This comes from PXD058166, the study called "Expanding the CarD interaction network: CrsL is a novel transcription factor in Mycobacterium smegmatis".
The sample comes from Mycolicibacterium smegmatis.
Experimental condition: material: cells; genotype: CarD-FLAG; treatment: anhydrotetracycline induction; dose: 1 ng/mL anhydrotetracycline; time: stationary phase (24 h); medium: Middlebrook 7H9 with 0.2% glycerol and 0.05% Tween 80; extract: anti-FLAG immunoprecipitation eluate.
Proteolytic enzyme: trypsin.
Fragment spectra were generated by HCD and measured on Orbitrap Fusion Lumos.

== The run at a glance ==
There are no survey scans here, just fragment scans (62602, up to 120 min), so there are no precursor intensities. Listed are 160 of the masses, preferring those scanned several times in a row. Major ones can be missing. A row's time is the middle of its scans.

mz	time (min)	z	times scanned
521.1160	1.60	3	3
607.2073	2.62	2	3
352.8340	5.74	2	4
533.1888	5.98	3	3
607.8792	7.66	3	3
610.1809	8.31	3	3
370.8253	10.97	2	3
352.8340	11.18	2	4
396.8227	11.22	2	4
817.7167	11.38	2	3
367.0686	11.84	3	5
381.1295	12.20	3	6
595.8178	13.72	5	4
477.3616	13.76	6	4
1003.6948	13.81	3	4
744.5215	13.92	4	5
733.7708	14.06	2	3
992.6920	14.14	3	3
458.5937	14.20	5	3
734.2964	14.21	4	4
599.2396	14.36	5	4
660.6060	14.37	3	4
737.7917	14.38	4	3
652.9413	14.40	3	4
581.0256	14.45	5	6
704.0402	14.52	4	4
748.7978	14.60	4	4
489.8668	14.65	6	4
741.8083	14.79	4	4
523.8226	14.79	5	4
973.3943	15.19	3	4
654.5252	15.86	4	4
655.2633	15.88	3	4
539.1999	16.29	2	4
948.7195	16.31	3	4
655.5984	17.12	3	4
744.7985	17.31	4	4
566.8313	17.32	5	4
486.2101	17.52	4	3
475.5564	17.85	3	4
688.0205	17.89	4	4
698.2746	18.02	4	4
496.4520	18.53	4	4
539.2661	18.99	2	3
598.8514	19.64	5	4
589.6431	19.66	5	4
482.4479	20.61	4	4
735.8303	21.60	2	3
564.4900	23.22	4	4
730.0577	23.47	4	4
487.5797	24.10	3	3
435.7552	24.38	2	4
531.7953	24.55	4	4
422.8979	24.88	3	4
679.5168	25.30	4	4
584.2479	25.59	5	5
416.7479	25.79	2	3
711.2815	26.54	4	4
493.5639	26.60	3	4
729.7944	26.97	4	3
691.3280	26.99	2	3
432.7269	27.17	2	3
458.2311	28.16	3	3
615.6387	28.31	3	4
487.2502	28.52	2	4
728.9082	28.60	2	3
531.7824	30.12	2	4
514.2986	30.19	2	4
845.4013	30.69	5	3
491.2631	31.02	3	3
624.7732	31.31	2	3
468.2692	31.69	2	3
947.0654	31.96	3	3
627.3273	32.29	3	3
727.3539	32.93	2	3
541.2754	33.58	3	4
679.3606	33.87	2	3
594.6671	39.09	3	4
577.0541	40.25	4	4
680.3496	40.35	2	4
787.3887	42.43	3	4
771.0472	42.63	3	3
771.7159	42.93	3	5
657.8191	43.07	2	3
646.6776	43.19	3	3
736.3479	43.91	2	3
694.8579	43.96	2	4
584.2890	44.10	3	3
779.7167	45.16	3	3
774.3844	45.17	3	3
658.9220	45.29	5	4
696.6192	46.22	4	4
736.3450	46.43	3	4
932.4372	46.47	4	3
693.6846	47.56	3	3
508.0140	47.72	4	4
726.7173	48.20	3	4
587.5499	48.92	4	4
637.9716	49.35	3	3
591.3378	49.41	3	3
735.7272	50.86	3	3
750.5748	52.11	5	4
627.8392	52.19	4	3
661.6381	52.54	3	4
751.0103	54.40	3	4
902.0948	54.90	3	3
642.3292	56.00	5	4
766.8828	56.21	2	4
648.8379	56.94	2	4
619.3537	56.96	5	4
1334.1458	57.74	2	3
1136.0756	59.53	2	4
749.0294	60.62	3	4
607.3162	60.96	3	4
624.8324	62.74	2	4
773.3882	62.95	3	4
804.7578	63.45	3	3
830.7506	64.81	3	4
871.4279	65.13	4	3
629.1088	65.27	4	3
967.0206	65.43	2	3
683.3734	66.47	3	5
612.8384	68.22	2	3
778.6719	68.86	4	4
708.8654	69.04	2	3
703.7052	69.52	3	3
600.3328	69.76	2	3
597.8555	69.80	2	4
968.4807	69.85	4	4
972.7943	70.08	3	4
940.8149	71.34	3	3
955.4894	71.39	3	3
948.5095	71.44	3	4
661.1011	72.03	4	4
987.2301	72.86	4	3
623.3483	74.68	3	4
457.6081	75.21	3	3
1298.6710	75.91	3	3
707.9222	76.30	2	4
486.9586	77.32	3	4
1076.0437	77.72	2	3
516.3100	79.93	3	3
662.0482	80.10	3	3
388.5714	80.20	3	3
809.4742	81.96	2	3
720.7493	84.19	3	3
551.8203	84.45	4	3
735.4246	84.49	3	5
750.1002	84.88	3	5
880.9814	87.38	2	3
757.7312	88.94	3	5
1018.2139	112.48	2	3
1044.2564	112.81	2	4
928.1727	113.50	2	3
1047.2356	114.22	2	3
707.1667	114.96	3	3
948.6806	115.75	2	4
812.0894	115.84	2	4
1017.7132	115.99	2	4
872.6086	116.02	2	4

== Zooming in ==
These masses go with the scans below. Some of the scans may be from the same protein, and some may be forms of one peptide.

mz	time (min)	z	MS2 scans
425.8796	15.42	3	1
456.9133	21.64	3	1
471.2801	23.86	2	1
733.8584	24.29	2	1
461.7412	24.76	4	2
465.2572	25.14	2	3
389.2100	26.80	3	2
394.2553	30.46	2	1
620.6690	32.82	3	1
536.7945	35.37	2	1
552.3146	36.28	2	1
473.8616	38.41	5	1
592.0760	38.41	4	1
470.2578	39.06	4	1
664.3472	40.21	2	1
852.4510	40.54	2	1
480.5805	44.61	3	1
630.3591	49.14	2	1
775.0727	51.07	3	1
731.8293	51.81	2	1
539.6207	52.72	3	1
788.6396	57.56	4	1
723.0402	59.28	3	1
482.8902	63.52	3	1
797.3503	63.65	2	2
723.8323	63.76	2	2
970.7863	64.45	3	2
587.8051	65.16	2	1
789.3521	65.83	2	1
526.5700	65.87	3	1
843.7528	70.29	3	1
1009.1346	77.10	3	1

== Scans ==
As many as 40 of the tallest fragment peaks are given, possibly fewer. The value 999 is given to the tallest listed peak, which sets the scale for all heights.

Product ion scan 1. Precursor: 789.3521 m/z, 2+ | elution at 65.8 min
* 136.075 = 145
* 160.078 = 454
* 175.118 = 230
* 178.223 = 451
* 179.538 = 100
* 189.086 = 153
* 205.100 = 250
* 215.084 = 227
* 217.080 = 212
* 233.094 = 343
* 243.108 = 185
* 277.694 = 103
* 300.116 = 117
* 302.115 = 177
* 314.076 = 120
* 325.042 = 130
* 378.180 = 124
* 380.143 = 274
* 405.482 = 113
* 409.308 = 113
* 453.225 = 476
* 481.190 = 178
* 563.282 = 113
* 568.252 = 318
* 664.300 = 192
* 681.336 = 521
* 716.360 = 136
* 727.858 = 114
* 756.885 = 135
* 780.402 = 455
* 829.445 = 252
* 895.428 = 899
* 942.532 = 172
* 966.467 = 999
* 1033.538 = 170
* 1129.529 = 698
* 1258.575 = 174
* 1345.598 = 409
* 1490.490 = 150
Marked peaks:
m/z 175.118: y1 +R
m/z 453.225: y3 +MF
m/z 568.252: y4 +D
m/z 681.336: y5 +L
m/z 780.402: y6 +V
m/z 895.428: y7 +D
m/z 966.467: y8 +A
m/z 1129.529: y9 +Y
m/z 1258.575: y10 +E
m/z 1345.598: y11 +S
m/z 233.094: b2 +MT
m/z 215.084: b2-H2O
m/z 302.115: b3-H2O
m/z 205.100: a2
m/z 189.086: internal-TS
m/z 217.080: internal-SE
m/z 380.143: internal-SEY
m/z 481.190: internal-TSEY
m/z 136.075: Y immonium
Potential peptides:
- MTSEYADVLDMFR - 99%

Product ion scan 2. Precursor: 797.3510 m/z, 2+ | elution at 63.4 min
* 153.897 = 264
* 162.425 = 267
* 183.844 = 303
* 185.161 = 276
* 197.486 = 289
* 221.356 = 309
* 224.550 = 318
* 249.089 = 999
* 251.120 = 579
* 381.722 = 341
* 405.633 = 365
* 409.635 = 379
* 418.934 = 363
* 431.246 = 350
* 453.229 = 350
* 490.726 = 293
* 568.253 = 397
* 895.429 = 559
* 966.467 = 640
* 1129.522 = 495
Against scan 1, the neutral mass is about 16.00 Da heavier. Shared peaks include that scan's y3, y4, y7, y8 and y9. Shifted by that mass: scan 1's b2 to 249.089.
Marked peaks:
m/z 453.229: y3 +MFR
m/z 568.253: y4 +D
m/z 895.429: y7 +DVL
m/z 966.467: y8 +A
m/z 1129.522: y9 +Y
m/z 249.089: b2 +M[+15.9949]T
Potential peptides:
- M[+15.9949]TSEYADVLDMFR - 99%

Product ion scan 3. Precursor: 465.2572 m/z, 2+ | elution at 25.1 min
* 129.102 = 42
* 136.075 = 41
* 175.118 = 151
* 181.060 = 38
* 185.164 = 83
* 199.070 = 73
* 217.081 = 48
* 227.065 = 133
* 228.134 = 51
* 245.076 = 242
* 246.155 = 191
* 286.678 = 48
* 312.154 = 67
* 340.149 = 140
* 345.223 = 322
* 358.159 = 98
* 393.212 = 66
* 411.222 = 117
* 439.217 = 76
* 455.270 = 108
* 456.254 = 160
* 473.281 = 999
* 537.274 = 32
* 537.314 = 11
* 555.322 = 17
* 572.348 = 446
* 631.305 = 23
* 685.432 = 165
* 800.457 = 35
Marked peaks:
m/z 175.118: y1 +R
m/z 246.155: y2 +A
m/z 345.223: y3 +V
m/z 473.281: y4 +Q
m/z 572.348: y5 +V
m/z 286.678: y5(2+)
m/z 685.432: y6 +L
m/z 800.457: y7 +D
m/z 245.076: b2 +ED
m/z 358.159: b3 +L
m/z 455.270: y4-H2O
m/z 555.322: y5-NH3
m/z 227.065: b2-H2O
m/z 340.149: b3-H2O
m/z 439.217: b4-H2O
m/z 217.081: a2
m/z 228.134: internal-VQ
Potential peptides:
- EDLVQVAR - 99%

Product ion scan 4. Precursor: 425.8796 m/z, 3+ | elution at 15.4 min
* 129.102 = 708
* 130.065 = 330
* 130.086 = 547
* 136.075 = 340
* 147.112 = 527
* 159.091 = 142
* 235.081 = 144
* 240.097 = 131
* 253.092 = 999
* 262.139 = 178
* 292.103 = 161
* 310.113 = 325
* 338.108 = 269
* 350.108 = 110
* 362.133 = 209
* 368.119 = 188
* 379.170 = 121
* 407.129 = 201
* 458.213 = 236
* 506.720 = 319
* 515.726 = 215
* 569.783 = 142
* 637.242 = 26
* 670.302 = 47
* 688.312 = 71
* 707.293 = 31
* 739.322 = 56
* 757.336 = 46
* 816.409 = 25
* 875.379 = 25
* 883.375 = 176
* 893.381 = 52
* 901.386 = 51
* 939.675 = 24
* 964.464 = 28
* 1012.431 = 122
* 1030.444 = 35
Marked peaks:
m/z 147.112: y1 +K
m/z 569.783: y9(2+)
m/z 670.302: b5
m/z 757.336: b6 +S
m/z 379.170: b6(2+)
m/z 1030.444: b8 +WS
m/z 515.726: b8(2+)
m/z 129.102: y1-H2O
m/z 130.086: y1-NH3
m/z 739.322: b6-H2O
m/z 1012.431: b8-H2O
m/z 506.720: b8-H2O(2+)
m/z 159.091: W immonium
Potential peptides:
- HFRDNSWSVK - 99%

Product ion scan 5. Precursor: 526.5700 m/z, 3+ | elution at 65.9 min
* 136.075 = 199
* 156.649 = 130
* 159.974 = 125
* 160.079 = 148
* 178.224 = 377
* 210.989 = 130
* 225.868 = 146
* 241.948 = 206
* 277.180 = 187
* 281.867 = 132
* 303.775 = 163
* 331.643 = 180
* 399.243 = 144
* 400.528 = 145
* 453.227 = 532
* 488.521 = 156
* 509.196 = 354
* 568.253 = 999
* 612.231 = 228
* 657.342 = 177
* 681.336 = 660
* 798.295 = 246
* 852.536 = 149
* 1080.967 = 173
The same neutral mass as scan 1, at another charge and at about the same time. The peaks in common include scan 1's y3, y4 and y5.
Marked peaks:
m/z 453.227: y3 +MFR
m/z 568.253: y4 +D
m/z 681.336: y5 +L
m/z 612.231: b5
m/z 798.295: b7 +AD
m/z 136.075: Y immonium
Potential peptides:
- MTSEYADVLDMFR - 90%

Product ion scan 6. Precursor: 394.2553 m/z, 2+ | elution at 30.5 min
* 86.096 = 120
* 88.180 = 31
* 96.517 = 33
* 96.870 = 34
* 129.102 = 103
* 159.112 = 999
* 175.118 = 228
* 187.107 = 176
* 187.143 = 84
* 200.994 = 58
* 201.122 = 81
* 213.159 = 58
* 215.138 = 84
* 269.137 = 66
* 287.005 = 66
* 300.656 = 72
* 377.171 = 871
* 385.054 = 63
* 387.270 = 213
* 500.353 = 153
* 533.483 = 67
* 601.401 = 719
Marked peaks:
m/z 175.118: y1 +R
m/z 387.270: y3 +LV
m/z 500.353: y4 +L
m/z 601.401: y5 +T
m/z 187.107: b2 +SV
m/z 159.112: a2
m/z 187.143: internal-TL-CO
m/z 201.122: internal-VT
m/z 213.159: internal-LV
m/z 215.138: internal-TL
m/z 86.096: L/I immonium
Potential peptides:
- SVTLLVR - 75%

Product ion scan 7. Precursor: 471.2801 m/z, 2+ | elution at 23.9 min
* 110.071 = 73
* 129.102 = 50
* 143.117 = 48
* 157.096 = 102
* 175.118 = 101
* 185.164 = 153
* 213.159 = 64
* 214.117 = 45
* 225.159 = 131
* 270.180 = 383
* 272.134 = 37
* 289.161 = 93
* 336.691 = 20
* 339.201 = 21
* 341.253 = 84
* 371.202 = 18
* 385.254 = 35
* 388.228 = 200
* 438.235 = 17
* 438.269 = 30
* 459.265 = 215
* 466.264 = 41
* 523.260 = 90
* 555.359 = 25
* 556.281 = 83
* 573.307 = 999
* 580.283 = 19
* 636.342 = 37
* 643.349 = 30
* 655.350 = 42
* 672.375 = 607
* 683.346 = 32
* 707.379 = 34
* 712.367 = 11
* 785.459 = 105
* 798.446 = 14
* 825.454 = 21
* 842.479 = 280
Marked peaks:
m/z 175.118: y1 +R
m/z 289.161: y2 +N
m/z 388.228: y3 +V
m/z 459.265: y4 +A
m/z 573.307: y5 +N
m/z 672.375: y6 +V
m/z 336.691: y6(2+)
m/z 785.459: y7 +L
m/z 842.479: y8 +G
m/z 157.096: b2 +VG
m/z 270.180: b3 +L
m/z 272.134: y2-NH3
m/z 371.202: y3-NH3
m/z 556.281: y5-NH3
m/z 655.350: y6-NH3
m/z 825.454: y8-NH3
m/z 466.264: b5-NH3
m/z 129.102: a2
m/z 185.164: internal-LV-CO
m/z 213.159: internal-LV
m/z 214.117: internal-VN
Potential peptides:
- VGLVNAVNR - 99%

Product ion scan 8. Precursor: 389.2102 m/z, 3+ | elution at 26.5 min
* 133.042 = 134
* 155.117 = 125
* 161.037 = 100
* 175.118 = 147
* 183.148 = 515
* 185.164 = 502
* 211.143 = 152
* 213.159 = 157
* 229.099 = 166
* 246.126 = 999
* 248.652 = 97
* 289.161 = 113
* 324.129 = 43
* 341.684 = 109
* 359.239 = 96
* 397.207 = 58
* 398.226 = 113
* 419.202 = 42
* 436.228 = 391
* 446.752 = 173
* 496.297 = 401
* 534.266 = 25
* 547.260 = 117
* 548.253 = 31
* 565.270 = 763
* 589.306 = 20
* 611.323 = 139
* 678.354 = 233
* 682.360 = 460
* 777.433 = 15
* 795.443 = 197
Marked peaks:
m/z 175.118: y1 +R
m/z 359.239: y3 +IA
m/z 496.297: y4 +H
m/z 248.652: y4(2+)
m/z 611.323: y5 +D
m/z 682.360: y6 +A
m/z 341.684: y6(2+)
m/z 795.443: y7 +L
m/z 398.226: y7(2+)
m/z 446.752: y8(2+) +P
m/z 777.433: y7-H2O
m/z 133.042: a1
m/z 246.126: a2
m/z 183.148: internal-LP-CO
m/z 211.143: internal-LP
m/z 324.129: internal-ADH
m/z 397.207: internal-PLAD
m/z 534.266: internal-PLADH
Potential peptides:
- C[+57.0215]LPLADHIAR - 99%

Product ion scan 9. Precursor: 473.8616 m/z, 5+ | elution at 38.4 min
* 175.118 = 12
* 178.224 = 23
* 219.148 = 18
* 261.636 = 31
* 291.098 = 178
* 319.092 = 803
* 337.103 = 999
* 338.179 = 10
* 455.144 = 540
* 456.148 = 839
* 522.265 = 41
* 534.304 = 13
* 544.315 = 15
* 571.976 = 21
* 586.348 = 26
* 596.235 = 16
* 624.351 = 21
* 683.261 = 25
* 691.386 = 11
Marked peaks:
m/z 175.118: y1 +R
m/z 338.179: y2 +Y
m/z 522.265: y4 +PS
m/z 261.636: y4(2+)
Potential peptides:
- QLVSHGHFLVNGVKVDIPSYR - 60%

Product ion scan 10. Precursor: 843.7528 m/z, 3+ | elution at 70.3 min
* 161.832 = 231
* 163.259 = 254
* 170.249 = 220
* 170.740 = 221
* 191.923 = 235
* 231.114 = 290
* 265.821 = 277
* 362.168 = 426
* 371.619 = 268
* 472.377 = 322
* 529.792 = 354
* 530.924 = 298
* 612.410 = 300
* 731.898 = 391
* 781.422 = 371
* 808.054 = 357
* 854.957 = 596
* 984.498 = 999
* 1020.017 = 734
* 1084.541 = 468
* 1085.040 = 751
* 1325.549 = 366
Marked peaks:
m/z 529.792: y9(2+)
m/z 731.898: y13(2+)
m/z 781.422: y14(2+) +V
m/z 854.957: y15(2+) +F
m/z 984.498: y18(2+) +GSD
m/z 1020.017: y19(2+) +A
m/z 1084.541: y20(2+) +E
m/z 362.168: b3 +FDV
m/z 1085.040: y20(2+) 13C
Potential peptides:
- FDVEAGSDFVSFAVPTIMGEVRR - 90%

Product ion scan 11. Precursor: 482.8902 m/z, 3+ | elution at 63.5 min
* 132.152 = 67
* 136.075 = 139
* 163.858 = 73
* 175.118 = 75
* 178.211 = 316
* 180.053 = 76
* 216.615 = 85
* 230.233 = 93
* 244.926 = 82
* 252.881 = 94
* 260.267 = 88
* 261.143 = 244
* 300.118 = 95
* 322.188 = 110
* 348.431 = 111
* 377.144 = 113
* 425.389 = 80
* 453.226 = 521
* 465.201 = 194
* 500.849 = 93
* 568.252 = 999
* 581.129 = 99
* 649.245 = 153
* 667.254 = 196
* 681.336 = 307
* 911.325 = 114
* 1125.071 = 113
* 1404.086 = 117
Compared with scan 5, the neutral mass is about 131.04 Da lighter. Recurring here: that scan's y3, y4 and y5. Shifted by that mass: scan 5's b7 to 667.254 (b6 here).
Marked peaks:
m/z 175.118: y1 +R
m/z 322.188: y2 +F
m/z 453.226: y3 +M
m/z 568.252: y4 +D
m/z 681.336: y5 +L
m/z 667.254: b6
m/z 300.118: b3-H2O
m/z 649.245: b6-H2O
m/z 136.075: Y immonium
Potential peptides:
- TSEYADVLDMFR - 99%

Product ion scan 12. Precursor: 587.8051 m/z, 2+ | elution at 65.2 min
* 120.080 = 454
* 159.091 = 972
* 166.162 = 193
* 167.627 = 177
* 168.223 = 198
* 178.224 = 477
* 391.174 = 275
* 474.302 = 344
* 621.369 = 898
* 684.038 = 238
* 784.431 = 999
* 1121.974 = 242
Marked peaks:
m/z 474.302: y4
m/z 621.369: y5 +F
m/z 784.431: y6 +Y
m/z 391.174: b3 +FGW
m/z 120.080: F immonium
m/z 159.091: W immonium
Potential peptides:
- FGWYFLVSR - 90%

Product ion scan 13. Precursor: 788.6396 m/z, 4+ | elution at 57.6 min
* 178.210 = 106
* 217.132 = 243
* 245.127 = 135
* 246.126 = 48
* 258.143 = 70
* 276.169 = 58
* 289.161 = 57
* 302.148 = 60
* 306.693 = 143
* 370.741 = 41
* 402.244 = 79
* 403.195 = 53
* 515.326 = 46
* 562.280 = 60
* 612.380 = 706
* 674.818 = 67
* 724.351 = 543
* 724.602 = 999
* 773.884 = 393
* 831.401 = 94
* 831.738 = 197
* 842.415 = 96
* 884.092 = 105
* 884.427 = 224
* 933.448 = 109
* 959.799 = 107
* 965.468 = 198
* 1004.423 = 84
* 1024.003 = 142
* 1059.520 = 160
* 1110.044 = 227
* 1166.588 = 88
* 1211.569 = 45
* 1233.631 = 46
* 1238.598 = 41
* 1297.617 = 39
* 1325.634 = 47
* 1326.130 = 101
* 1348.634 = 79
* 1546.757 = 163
Marked peaks:
m/z 289.161: y3 +GGR
m/z 402.244: y4 +L
m/z 515.326: y5 +I
m/z 612.380: y6 +P
m/z 306.693: y6(2+)
m/z 370.741: y7(2+) +K
m/z 1546.757: y14
m/z 773.884: y14(2+)
m/z 842.415: y15(2+) +H
m/z 1024.003: y18(2+) +SYL
m/z 1059.520: y19(2+) +A
m/z 1110.044: y20(2+) +T
m/z 1166.588: y21(2+) +L
m/z 831.401: y22(3+) +C[+57.0215]
m/z 1325.634: y24(2+) +GT
m/z 884.092: y24(3+)
m/z 965.468: y26(3+) +PF
m/z 724.351: y26(4+)
m/z 258.143: b3 +SGL
m/z 933.448: b9
m/z 217.132: internal-PF-CO
m/z 245.127: internal-PF
m/z 276.169: internal-FK
m/z 302.148: internal-PFG
m/z 403.195: internal-PFGT
m/z 724.602: y26(4+) 13C
m/z 831.738: y22(3+) 13C
m/z 884.427: y24(3+) 13C
m/z 1326.130: y24(2+) 13C
Potential peptides:
- SGLPFGTC[+57.0215]LTASYLHPC[+57.0215]GTDEFKPILGGR - 99%

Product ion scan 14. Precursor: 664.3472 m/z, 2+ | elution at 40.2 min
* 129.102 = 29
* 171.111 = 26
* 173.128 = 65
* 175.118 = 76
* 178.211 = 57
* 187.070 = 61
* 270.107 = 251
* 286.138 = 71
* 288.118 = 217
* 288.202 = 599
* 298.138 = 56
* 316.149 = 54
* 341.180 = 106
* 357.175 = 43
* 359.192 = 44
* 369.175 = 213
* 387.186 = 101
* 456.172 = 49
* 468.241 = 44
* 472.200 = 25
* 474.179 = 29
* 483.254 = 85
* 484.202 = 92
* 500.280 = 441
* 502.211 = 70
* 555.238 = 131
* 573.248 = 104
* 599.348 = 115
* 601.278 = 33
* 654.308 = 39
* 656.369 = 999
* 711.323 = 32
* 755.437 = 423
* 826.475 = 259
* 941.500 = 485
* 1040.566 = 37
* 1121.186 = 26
Marked peaks:
m/z 175.118: y1 +R
m/z 288.202: y2 +L
m/z 500.280: y4 +PD
m/z 599.348: y5 +V
m/z 656.369: y6 +G
m/z 755.437: y7 +V
m/z 826.475: y8 +A
m/z 941.500: y9 +D
m/z 1040.566: y10 +V
m/z 187.070: b2 +AD
m/z 288.118: b3 +T
m/z 387.186: b4 +V
m/z 502.211: b5 +D
m/z 573.248: b6 +A
m/z 483.254: y4-NH3
m/z 270.107: b3-H2O
m/z 369.175: b4-H2O
m/z 484.202: b5-H2O
m/z 555.238: b6-H2O
m/z 654.308: b7-H2O
m/z 711.323: b8-H2O
m/z 359.192: a4
m/z 171.111: internal-AV
m/z 286.138: internal-VDA
m/z 298.138: internal-DTV-H2O
m/z 316.149: internal-DTV
Potential peptides:
- ADTVDAVGVPDLR - 99%

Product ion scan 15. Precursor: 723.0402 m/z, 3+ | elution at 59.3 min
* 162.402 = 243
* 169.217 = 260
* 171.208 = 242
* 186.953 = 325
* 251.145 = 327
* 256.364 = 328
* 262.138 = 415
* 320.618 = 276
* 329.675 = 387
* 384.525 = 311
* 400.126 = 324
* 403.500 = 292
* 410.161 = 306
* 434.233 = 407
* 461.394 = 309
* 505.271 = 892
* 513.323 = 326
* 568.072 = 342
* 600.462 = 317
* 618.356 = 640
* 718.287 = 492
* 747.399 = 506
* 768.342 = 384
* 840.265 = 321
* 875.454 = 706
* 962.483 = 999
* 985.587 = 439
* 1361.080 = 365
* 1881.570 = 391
Marked peaks:
m/z 434.233: y4
m/z 505.271: y5 +A
m/z 618.356: y6 +L
m/z 747.399: y7 +E
m/z 875.454: y9 +GA
m/z 962.483: y10 +S
Potential peptides:
- IENYLGFPTGISGAELATSAR - 90%

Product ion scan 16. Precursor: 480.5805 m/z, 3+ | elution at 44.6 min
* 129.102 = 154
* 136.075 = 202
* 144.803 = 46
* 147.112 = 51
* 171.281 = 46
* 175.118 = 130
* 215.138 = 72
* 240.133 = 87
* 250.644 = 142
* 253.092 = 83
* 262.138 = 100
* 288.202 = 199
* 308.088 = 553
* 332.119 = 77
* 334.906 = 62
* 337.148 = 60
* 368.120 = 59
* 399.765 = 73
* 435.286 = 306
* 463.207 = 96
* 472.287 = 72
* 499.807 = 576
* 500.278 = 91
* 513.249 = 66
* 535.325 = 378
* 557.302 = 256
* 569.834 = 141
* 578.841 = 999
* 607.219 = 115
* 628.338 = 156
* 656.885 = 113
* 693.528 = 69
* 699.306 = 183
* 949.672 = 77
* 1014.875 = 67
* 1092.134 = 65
Marked peaks:
m/z 175.118: y1 +R
m/z 288.202: y2 +L
m/z 500.278: y4 +PD
m/z 250.644: y4(2+)
m/z 557.302: y5 +G
m/z 628.338: y6 +A
m/z 699.306: b6
Potential peptides:
- DEHGFILAGPDLR - 99%

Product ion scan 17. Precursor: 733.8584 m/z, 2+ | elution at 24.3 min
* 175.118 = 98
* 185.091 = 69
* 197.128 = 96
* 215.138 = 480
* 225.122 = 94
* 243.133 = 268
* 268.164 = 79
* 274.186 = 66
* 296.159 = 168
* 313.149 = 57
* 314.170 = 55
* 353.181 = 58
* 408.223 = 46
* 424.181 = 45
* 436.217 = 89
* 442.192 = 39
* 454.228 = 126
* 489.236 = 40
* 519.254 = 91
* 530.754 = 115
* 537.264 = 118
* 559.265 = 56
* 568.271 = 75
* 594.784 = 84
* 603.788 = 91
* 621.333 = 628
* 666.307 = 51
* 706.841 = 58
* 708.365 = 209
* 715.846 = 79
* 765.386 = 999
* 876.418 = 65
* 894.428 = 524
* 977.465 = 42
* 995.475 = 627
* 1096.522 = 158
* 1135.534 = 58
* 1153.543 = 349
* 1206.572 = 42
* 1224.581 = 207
Marked peaks:
m/z 175.118: y1 +R
m/z 274.186: y2 +V
m/z 621.333: y5 +PSY
m/z 708.365: y6 +S
m/z 765.386: y7 +G
m/z 894.428: y8 +E
m/z 995.475: y9 +T
m/z 1096.522: y10 +T
m/z 1153.543: y11 +G
m/z 1224.581: y12 +A
m/z 243.133: b2 +EL
m/z 314.170: b3 +A
m/z 876.418: y8-H2O
m/z 977.465: y9-H2O
m/z 489.236: y9-H2O(2+)
m/z 1135.534: y11-H2O
m/z 568.271: y11-H2O(2+)
m/z 1206.572: y12-H2O
m/z 603.788: y12-H2O(2+)
m/z 225.122: b2-H2O
m/z 296.159: b3-H2O
m/z 353.181: b4-H2O
m/z 454.228: b5-H2O
m/z 215.138: a2
m/z 185.091: internal-SP
Potential peptides:
- ELAGTTEGSPSYVR - 99%

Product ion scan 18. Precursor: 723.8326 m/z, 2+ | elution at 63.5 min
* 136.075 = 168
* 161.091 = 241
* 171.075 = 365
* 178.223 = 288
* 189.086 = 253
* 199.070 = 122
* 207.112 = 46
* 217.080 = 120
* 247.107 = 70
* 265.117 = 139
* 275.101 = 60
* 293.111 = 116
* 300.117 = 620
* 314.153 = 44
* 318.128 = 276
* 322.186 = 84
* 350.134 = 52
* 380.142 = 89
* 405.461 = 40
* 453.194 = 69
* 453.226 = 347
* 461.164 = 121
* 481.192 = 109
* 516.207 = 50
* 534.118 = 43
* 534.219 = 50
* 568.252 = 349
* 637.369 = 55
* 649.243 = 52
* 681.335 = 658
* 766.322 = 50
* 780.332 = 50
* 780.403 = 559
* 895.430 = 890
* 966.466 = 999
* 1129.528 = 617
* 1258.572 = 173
The same neutral mass as scan 11, in a different charge state and at about the same time. The peaks in common include scan 11's y2, y3, y4 and y5.
Marked peaks:
m/z 322.186: y2 +FR
m/z 453.226: y3 +M
m/z 568.252: y4 +D
m/z 681.335: y5 +L
m/z 780.403: y6 +V
m/z 895.430: y7 +D
m/z 966.466: y8 +A
m/z 1129.528: y9 +Y
m/z 1258.572: y10 +E
m/z 189.086: b2 +TS
m/z 318.128: b3 +E
m/z 481.192: b4 +Y
m/z 766.322: b7 +ADV
m/z 171.075: b2-H2O
m/z 300.117: b3-H2O
m/z 534.219: b5-H2O
m/z 649.243: b6-H2O
m/z 161.091: a2
m/z 453.194: a4
m/z 199.070: internal-SE-H2O
m/z 217.080: internal-SE
m/z 265.117: internal-EY-CO
m/z 275.101: internal-EY-H2O
m/z 293.111: internal-EY
m/z 350.134: internal-YAD
m/z 380.142: internal-SEY
m/z 136.075: Y immonium
Potential peptides:
- TSEYADVLDMFR - 99%

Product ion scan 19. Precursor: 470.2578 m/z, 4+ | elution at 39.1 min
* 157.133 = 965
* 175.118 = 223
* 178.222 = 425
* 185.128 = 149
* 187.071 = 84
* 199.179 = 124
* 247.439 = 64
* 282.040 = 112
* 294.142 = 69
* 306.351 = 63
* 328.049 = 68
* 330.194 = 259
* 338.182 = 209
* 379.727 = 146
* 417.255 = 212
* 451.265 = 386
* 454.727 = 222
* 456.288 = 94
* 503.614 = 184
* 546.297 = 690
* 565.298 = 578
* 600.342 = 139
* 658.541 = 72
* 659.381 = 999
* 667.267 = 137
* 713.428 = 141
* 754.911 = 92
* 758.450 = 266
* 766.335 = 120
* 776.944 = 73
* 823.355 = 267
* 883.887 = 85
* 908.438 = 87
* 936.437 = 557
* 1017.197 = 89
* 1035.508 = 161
Marked peaks:
m/z 175.118: y1 +R
m/z 417.255: y3 +NK
m/z 546.297: y4 +E
m/z 659.381: y5 +L
m/z 330.194: y5(2+)
m/z 758.450: y6 +V
m/z 379.727: y6(2+)
m/z 565.298: y15(3+)
m/z 185.128: b2 +AI
m/z 157.133: a2
m/z 187.071: internal-GE
Potential peptides:
- AIGEDDHLVGLVLENKR - 90%

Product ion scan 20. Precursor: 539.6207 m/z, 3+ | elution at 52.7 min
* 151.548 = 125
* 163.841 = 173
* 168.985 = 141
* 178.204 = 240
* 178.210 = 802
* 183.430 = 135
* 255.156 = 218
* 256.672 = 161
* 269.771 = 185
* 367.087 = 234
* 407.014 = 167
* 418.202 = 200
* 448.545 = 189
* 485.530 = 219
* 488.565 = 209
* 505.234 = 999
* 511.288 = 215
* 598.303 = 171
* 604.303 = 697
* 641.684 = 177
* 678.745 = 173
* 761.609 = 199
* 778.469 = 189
Marked peaks:
m/z 418.202: y3 +QDR
m/z 505.234: y4 +S
m/z 604.303: y5 +V
Potential peptides:
- ELLATSLDAVVSQDR - 60%

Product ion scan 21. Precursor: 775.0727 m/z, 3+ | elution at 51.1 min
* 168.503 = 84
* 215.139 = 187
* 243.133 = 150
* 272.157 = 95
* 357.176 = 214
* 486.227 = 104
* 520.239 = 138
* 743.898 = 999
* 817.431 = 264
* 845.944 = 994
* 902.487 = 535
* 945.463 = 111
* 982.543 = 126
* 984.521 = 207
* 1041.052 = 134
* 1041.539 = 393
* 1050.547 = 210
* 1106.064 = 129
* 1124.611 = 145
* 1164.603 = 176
Marked peaks:
m/z 743.898: y15(2+)
m/z 817.431: y16(2+) +F
m/z 845.944: y17(2+) +G
m/z 902.487: y18(2+) +L
m/z 243.133: b2 +IE
m/z 357.176: b3 +N
m/z 520.239: b4 +Y
m/z 215.139: a2
m/z 272.157: internal-TGI
Potential peptides:
- IENYLGFPTGISGAELATSARR - 90%

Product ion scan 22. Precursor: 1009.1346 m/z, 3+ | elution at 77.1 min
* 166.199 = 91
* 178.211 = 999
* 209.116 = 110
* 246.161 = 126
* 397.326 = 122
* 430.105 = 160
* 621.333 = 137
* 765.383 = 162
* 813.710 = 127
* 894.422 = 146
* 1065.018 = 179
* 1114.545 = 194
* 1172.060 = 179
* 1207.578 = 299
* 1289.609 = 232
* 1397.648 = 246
Relative to scan 17, the neutral mass is about 1558.68 Da heavier. Shared peaks include that scan's y5, y7 and y8.
Marked peaks:
m/z 621.333: y5
m/z 765.383: y7 +GS
m/z 894.422: y8 +E
m/z 1065.018: y19(2+)
m/z 1114.545: y20(2+) +V
m/z 1172.060: y21(2+) +D
m/z 1207.578: y22(2+) +A
Potential peptides:
- MTSEYADVLDMFRELAGTTEGSPSYVR - 90%

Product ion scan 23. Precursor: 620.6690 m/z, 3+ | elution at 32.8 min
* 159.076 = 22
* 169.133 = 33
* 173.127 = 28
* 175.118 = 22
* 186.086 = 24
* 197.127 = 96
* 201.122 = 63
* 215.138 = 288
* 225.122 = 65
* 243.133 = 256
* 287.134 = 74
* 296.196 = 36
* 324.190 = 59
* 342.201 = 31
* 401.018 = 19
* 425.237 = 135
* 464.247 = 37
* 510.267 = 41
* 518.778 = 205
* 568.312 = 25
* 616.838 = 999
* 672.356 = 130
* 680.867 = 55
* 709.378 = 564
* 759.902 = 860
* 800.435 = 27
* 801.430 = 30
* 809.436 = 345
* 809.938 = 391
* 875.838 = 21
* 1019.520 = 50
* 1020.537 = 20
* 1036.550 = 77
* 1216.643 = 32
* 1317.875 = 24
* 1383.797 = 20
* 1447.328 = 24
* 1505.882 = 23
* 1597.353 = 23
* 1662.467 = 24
Marked peaks:
m/z 175.118: y1 +R
m/z 1036.550: y9
m/z 518.778: y9(2+)
m/z 568.312: y10(2+) +V
m/z 616.838: y11(2+) +P
m/z 680.867: y12(2+) +Q
m/z 709.378: y13(2+) +G
m/z 759.902: y14(2+) +T
m/z 809.436: y15(2+) +V
m/z 243.133: b2 +EL
m/z 342.201: b3 +V
m/z 1019.520: y9-NH3
m/z 510.267: y9-NH3(2+)
m/z 672.356: y12-NH3(2+)
m/z 800.435: y15-H2O(2+)
m/z 225.122: b2-H2O
m/z 324.190: b3-H2O
m/z 425.237: b4-H2O
m/z 215.138: a2
m/z 159.076: internal-TG
m/z 169.133: internal-PV-CO
m/z 173.127: internal-VT-CO
m/z 186.086: internal-GQ
m/z 197.127: internal-PV
m/z 201.122: internal-VT
m/z 287.134: internal-TGQ
m/z 809.938: y15(2+) 13C
Potential peptides:
- ELVTGQPVPSTYLGSRR - 99%

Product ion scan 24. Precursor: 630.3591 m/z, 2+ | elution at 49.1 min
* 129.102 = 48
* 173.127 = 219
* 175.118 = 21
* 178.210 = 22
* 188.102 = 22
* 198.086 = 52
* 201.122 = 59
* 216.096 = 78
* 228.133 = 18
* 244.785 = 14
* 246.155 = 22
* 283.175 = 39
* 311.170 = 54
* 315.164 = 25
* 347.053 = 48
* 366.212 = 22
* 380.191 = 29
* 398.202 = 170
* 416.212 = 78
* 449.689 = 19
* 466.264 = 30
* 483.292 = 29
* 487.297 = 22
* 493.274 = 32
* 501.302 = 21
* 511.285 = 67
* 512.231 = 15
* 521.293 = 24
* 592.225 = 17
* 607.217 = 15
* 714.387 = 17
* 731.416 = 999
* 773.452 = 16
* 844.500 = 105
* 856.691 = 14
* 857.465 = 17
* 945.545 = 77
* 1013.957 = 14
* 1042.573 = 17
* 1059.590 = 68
Marked peaks:
m/z 175.118: y1 +R
m/z 246.155: y2 +A
m/z 487.297: y4 +QI
m/z 731.416: y6 +PF
m/z 366.212: y6(2+)
m/z 844.500: y7 +L
m/z 945.545: y8 +T
m/z 1059.590: y9 +N
m/z 201.122: b2 +SL
m/z 315.164: b3 +N
m/z 416.212: b4 +T
m/z 714.387: y6-NH3
m/z 521.293: y9-H2O(2+)
m/z 398.202: b4-H2O
m/z 511.285: b5-H2O
m/z 173.127: a2
m/z 188.102: internal-NT-CO
m/z 198.086: internal-NT-H2O
m/z 216.096: internal-NT
m/z 228.133: internal-LN
Potential peptides:
- SLNTLPFQIAR - 99%

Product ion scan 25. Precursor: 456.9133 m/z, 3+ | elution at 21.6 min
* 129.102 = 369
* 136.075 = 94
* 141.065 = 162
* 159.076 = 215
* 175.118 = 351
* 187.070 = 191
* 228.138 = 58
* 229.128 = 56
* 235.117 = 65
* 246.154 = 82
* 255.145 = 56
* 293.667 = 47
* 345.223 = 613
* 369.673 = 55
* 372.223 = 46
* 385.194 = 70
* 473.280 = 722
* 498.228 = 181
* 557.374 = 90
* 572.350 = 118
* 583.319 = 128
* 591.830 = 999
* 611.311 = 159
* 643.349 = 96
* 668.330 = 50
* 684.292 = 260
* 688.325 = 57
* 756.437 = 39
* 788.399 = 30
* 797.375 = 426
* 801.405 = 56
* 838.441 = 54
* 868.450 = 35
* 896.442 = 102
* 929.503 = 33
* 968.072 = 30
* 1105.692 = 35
Relative to scan 3, the neutral mass is about 439.22 Da heavier. The peaks in common include scan 3's y1, y2, y3, y4 and y5. Moved by the same mass: that scan's b2 to 684.292 (b6 here), b3 to 797.375 (b7 here).
Marked peaks:
m/z 175.118: y1 +R
m/z 246.154: y2 +A
m/z 345.223: y3 +V
m/z 473.280: y4 +Q
m/z 572.350: y5 +V
m/z 929.503: y8 +EDL
m/z 591.830: y10(2+) +PR
m/z 187.070: b2 +GE
m/z 684.292: b6
m/z 797.375: b7 +L
m/z 896.442: b8 +V
m/z 229.128: y2-NH3
m/z 583.319: y10-NH3(2+)
m/z 159.076: a2
m/z 868.450: a8
m/z 498.228: internal-PRED
m/z 611.311: internal-PREDL
Potential peptides:
- GEPREDLVQVAR - 99%

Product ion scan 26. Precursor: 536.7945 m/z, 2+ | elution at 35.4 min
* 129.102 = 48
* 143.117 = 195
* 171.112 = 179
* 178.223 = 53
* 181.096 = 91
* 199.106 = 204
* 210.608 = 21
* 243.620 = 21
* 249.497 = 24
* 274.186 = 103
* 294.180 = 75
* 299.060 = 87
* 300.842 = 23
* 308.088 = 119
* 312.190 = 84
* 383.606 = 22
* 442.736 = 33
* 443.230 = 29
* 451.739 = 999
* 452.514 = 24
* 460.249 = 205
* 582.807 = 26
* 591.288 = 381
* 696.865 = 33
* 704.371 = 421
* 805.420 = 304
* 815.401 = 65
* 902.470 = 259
Marked peaks:
m/z 274.186: y2 +VR
m/z 460.249: y4 +GE
m/z 591.288: y5 +M
m/z 704.371: y6 +I
m/z 805.420: y7 +T
m/z 902.470: y8 +P
m/z 451.739: y8(2+)
m/z 171.112: b2 +AV
m/z 442.736: y8-H2O(2+)
m/z 143.117: a2
m/z 181.096: internal-PT-H2O
m/z 199.106: internal-PT
m/z 294.180: internal-PTI-H2O
m/z 312.190: internal-PTI
m/z 443.230: internal-PTIM
Potential peptides:
- AVPTIMGEVR - 99%

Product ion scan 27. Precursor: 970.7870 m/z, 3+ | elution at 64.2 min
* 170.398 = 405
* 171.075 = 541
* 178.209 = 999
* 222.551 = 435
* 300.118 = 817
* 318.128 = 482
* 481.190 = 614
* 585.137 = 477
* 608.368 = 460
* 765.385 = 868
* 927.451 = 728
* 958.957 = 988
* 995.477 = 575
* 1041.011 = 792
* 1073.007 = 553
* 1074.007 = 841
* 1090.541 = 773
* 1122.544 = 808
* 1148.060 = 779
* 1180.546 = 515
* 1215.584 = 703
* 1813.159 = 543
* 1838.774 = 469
Marked peaks:
m/z 765.385: y7
m/z 995.477: y9 +TE
m/z 958.957: y17(2+)
m/z 1073.007: y19(2+) +LD
m/z 1122.544: y20(2+) +V
m/z 1215.584: y22(2+) +AD
m/z 318.128: b3 +TSE
m/z 481.190: b4 +Y
m/z 1041.011: y19-CH4SO(2+)
m/z 1090.541: y20-CH4SO(2+)
m/z 171.075: b2-H2O
m/z 300.118: b3-H2O
Potential peptides:
- TSEYADVLDM[+15.9949]FRELAGTTEGSPSYVR - 90%

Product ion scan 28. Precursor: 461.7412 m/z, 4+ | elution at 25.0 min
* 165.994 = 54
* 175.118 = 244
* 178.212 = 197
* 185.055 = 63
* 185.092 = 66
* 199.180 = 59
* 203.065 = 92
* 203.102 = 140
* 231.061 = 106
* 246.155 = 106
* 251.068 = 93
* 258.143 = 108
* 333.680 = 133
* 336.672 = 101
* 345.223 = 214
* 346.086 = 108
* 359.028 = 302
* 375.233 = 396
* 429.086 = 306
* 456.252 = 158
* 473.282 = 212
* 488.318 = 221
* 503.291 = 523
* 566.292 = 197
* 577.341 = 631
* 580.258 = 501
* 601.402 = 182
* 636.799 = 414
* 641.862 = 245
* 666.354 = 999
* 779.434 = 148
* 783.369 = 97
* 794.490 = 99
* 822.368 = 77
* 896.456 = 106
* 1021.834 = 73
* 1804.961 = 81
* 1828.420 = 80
Compared with scan 25, the neutral mass is about 475.22 Da heavier. Shared peaks include scan 25's y1, y2, y3 and y4.
Marked peaks:
m/z 175.118: y1 +R
m/z 246.155: y2 +A
m/z 345.223: y3 +V
m/z 473.282: y4 +Q
m/z 566.292: y15(3+)
m/z 580.258: b10(2+)
m/z 636.799: b11(2+) +L
m/z 456.252: y4-NH3
Potential peptides:
- FDGRGEPREDLVQVAR - 90%
Probably mixed in: TENRGPQLILSR (3+, m/z 461.93): y3 375.233, y4 488.318, y5 601.402, b7 783.369, b8 896.456

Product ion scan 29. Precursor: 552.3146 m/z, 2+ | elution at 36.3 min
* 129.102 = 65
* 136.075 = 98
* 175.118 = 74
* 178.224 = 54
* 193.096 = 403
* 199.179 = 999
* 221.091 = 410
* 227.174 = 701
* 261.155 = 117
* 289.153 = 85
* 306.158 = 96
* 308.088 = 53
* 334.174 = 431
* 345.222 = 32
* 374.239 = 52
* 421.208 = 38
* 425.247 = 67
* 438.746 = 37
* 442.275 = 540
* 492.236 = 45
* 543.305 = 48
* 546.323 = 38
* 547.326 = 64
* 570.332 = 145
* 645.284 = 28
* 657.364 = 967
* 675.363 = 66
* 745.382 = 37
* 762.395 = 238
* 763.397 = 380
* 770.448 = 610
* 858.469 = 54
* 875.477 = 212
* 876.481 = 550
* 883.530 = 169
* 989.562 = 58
Marked peaks:
m/z 175.118: y1 +R
m/z 345.222: y3 +GL
m/z 442.275: y4 +P
m/z 570.332: y5 +Q
m/z 657.364: y6 +S
m/z 770.448: y7 +L
m/z 883.530: y8 +L
m/z 221.091: b2 +GY
m/z 334.174: b3 +L
m/z 425.247: y4-NH3
m/z 193.096: a2
m/z 543.305: p-H2O(2+)
m/z 136.075: Y immonium
Potential peptides:
- GYLLSQPGLR - 99%
Probably mixed in: LLLSETALNK (2+, m/z 551.33): b2 227.174, y2 261.155, y3 374.239, y5 546.323, y6 675.363, y7 762.395, y8 875.477

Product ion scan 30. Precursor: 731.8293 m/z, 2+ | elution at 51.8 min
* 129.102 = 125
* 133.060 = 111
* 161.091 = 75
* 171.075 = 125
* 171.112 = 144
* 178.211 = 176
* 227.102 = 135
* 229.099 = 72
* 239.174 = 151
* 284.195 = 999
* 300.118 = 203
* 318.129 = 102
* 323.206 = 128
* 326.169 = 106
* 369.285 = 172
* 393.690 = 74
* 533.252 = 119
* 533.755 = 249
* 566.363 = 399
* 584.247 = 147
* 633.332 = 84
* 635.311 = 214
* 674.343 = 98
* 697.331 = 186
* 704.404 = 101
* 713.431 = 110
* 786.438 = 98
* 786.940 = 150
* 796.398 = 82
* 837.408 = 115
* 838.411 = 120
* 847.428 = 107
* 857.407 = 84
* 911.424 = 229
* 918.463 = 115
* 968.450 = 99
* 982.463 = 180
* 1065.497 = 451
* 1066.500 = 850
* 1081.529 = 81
Compared with scan 18, this peptide measures about 15.99 Da heavier. Shared peaks include scan 18's b3. Shifted by that mass: scan 18's y4 to 584.247, y5 to 697.331, y6 to 796.398, y7 to 911.424, y8 to 982.463.
Marked peaks:
m/z 584.247: y4
m/z 697.331: y5 +L
m/z 796.398: y6 +V
m/z 911.424: y7 +D
m/z 982.463: y8 +A
m/z 318.129: b3 +TSE
m/z 633.332: y5-CH4SO
m/z 847.428: y7-CH4SO
m/z 918.463: y8-CH4SO
m/z 1081.529: y9-CH4SO
m/z 171.075: b2-H2O
m/z 300.118: b3-H2O
m/z 161.091: a2
Potential peptides:
- TSEYADVLDM[+15.9949]FR - 99%
Probably mixed in: LGLLPMYAVNQDK (2+, m/z 731.39): b2 171.112, b3 284.195, y6 674.343, y7 837.408, y8 968.450, y9 1065.497

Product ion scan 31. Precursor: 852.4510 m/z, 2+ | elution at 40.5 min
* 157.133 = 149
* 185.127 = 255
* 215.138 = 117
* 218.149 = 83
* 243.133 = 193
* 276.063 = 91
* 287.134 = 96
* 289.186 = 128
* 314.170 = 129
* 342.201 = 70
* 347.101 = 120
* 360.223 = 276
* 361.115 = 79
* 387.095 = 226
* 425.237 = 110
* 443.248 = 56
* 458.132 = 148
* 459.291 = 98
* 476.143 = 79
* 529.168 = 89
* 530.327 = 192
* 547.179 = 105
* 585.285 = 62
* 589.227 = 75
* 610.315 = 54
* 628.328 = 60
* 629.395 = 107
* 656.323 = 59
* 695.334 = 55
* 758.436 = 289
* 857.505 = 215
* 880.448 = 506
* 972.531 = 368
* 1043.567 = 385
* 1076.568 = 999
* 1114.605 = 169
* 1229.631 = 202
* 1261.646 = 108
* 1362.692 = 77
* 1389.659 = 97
Against scan 23, this peptide measures about 156.10 Da lighter. Shared peaks include that scan's b2 and b3. Shifted by that mass: scan 23's y9 to 880.448 (y8 here).
Marked peaks:
m/z 880.448: y8
m/z 1076.568: y10 +PV
m/z 1261.646: y12 +GQ
m/z 1362.692: y13 +T
m/z 243.133: b2 +EL
m/z 342.201: b3 +V
m/z 443.248: b4 +T
m/z 628.328: b6 +GQ
m/z 425.237: b4-H2O
m/z 610.315: b6-H2O
m/z 215.138: a2
m/z 287.134: internal-TGQ
Potential peptides:
- ELVTGQPVPSTYLGSR - 90%

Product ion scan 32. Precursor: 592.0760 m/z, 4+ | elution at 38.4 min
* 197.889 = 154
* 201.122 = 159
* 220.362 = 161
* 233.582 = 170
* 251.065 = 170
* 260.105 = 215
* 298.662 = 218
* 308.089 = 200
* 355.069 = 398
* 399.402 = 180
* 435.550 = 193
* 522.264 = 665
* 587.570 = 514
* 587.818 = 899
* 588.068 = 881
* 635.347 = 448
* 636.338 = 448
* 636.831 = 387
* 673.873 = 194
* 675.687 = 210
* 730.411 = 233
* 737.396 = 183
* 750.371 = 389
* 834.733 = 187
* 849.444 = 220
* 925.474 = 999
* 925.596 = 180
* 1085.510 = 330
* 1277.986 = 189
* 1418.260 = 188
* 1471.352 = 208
Marked peaks:
m/z 522.264: y4
m/z 635.347: y5 +I
m/z 750.371: y6 +D
m/z 849.444: y7 +V
m/z 673.873: y12(2+)
m/z 730.411: y13(2+) +L
m/z 675.687: y18(3+)
m/z 636.338: b12-H2O(2+)
m/z 636.831: b12-NH3(2+)
m/z 587.570: p-H2O(4+)
m/z 587.818: p-NH3(4+)
m/z 588.068: p-NH3(4+) 13C
Potential peptides:
- QLVSHGHFLVNGVKVDIPSYR - 90%

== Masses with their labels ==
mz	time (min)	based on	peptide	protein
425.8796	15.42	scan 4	HFRDNSWSVK	RNA polymerase sigma-F factor (A0QTD8)
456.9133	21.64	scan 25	GEPREDLVQVAR	RNA polymerase sigma-F factor (A0QTD8)
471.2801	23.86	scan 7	VGLVNAVNR	RNA polymerase sigma-F factor (A0QTD8)
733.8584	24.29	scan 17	ELAGTTEGSPSYVR	RNA polymerase sigma-F factor (A0QTD8)
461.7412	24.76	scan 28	FDGRGEPREDLVQVAR	RNA polymerase sigma-F factor (A0QTD8)
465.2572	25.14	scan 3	EDLVQVAR	RNA polymerase sigma-F factor (A0QTD8)
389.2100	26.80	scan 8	C[+57.0215]LPLADHIAR	RNA polymerase sigma-F factor (A0QTD8)
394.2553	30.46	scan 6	SVTLLVR (uncertain)	Response regulator receiver modulated FAD-dependent pyridine nucleotide-disulfide oxidoreductase (I7FGH9), if the peptide is right
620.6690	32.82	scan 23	ELVTGQPVPSTYLGSRR	glfT1
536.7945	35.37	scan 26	AVPTIMGEVR	RNA polymerase sigma-F factor (A0QTD8)
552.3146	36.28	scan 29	GYLLSQPGLR	glfT1
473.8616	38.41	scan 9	QLVSHGHFLVNGVKVDIPSYR (uncertain)	rpsD, if the peptide is right
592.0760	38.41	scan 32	QLVSHGHFLVNGVKVDIPSYR	rpsD
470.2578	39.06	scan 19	AIGEDDHLVGLVLENKR	Response regulator receiver modulated FAD-dependent pyridine nucleotide-disulfide oxidoreductase (I7FGH9)
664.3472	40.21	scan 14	ADTVDAVGVPDLR	glfT1
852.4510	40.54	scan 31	ELVTGQPVPSTYLGSR	glfT1
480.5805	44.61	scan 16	DEHGFILAGPDLR	Response regulator receiver modulated FAD-dependent pyridine nucleotide-disulfide oxidoreductase (I7FGH9)
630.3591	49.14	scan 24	SLNTLPFQIAR	rpsD
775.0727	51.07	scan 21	IENYLGFPTGISGAELATSARR	Response regulator receiver modulated FAD-dependent pyridine nucleotide-disulfide oxidoreductase (I7FGH9)
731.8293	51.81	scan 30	TSEYADVLDM[+15.9949]FR	RNA polymerase sigma-F factor (A0QTD8)
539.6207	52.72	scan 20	ELLATSLDAVVSQDR (uncertain)	glfT1, if the peptide is right
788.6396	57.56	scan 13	SGLPFGTC[+57.0215]LTASYLHPC[+57.0215]GTDEFKPILGGR	glfT1
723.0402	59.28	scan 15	IENYLGFPTGISGAELATSAR	Response regulator receiver modulated FAD-dependent pyridine nucleotide-disulfide oxidoreductase (I7FGH9)
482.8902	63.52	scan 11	TSEYADVLDMFR	RNA polymerase sigma-F factor (A0QTD8)
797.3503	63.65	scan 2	M[+15.9949]TSEYADVLDMFR	RNA polymerase sigma-F factor (A0QTD8)
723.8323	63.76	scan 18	TSEYADVLDMFR	RNA polymerase sigma-F factor (A0QTD8)
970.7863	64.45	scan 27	TSEYADVLDM[+15.9949]FRELAGTTEGSPSYVR	RNA polymerase sigma-F factor (A0QTD8)
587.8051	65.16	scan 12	FGWYFLVSR	glfT1
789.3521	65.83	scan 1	MTSEYADVLDMFR	RNA polymerase sigma-F factor (A0QTD8)
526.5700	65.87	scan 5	MTSEYADVLDMFR	RNA polymerase sigma-F factor (A0QTD8)
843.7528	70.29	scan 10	FDVEAGSDFVSFAVPTIMGEVRR	RNA polymerase sigma-F factor (A0QTD8)
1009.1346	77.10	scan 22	MTSEYADVLDMFRELAGTTEGSPSYVR	RNA polymerase sigma-F factor (A0QTD8)

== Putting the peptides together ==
- Scans 1, 2, 3, 4, 5, 7, 8, 10, 11, 17, 18, 22, 25, 26, 27, 28 and 30: 13 peptides of RNA polymerase sigma-F factor (MSMEG_1804, A0QTD8). These scans cover residues 1-27, 36-45 and 47-104 of its 250 residues.
- Scans 12, 13, 14, 23, 29 and 31: 6 peptides of Galactofuranosyltransferase GlfT1 (glfT1, A0R5Z2). These scans cover residues 50-66, 175-187, 204-232, 252-261 and 271-279 of its 302 residues. Scan 20 may belong here too.
- Scans 15, 16, 19 and 21: 4 peptides of Response regulator receiver modulated FAD-dependent pyridine nucleotide-disulfide oxidoreductase (MSMEI_1480, I7FGH9). These scans cover residues 277-298, 447-463 and 495-507 of its 563 residues. Scan 6 may belong here too.
- Scans 24 and 32: 2 peptides of Small ribosomal subunit protein uS4 (rpsD, A0QSL7). These scans cover residues 111-131 and 144-154 of its 201 residues. Scan 9 may belong here too.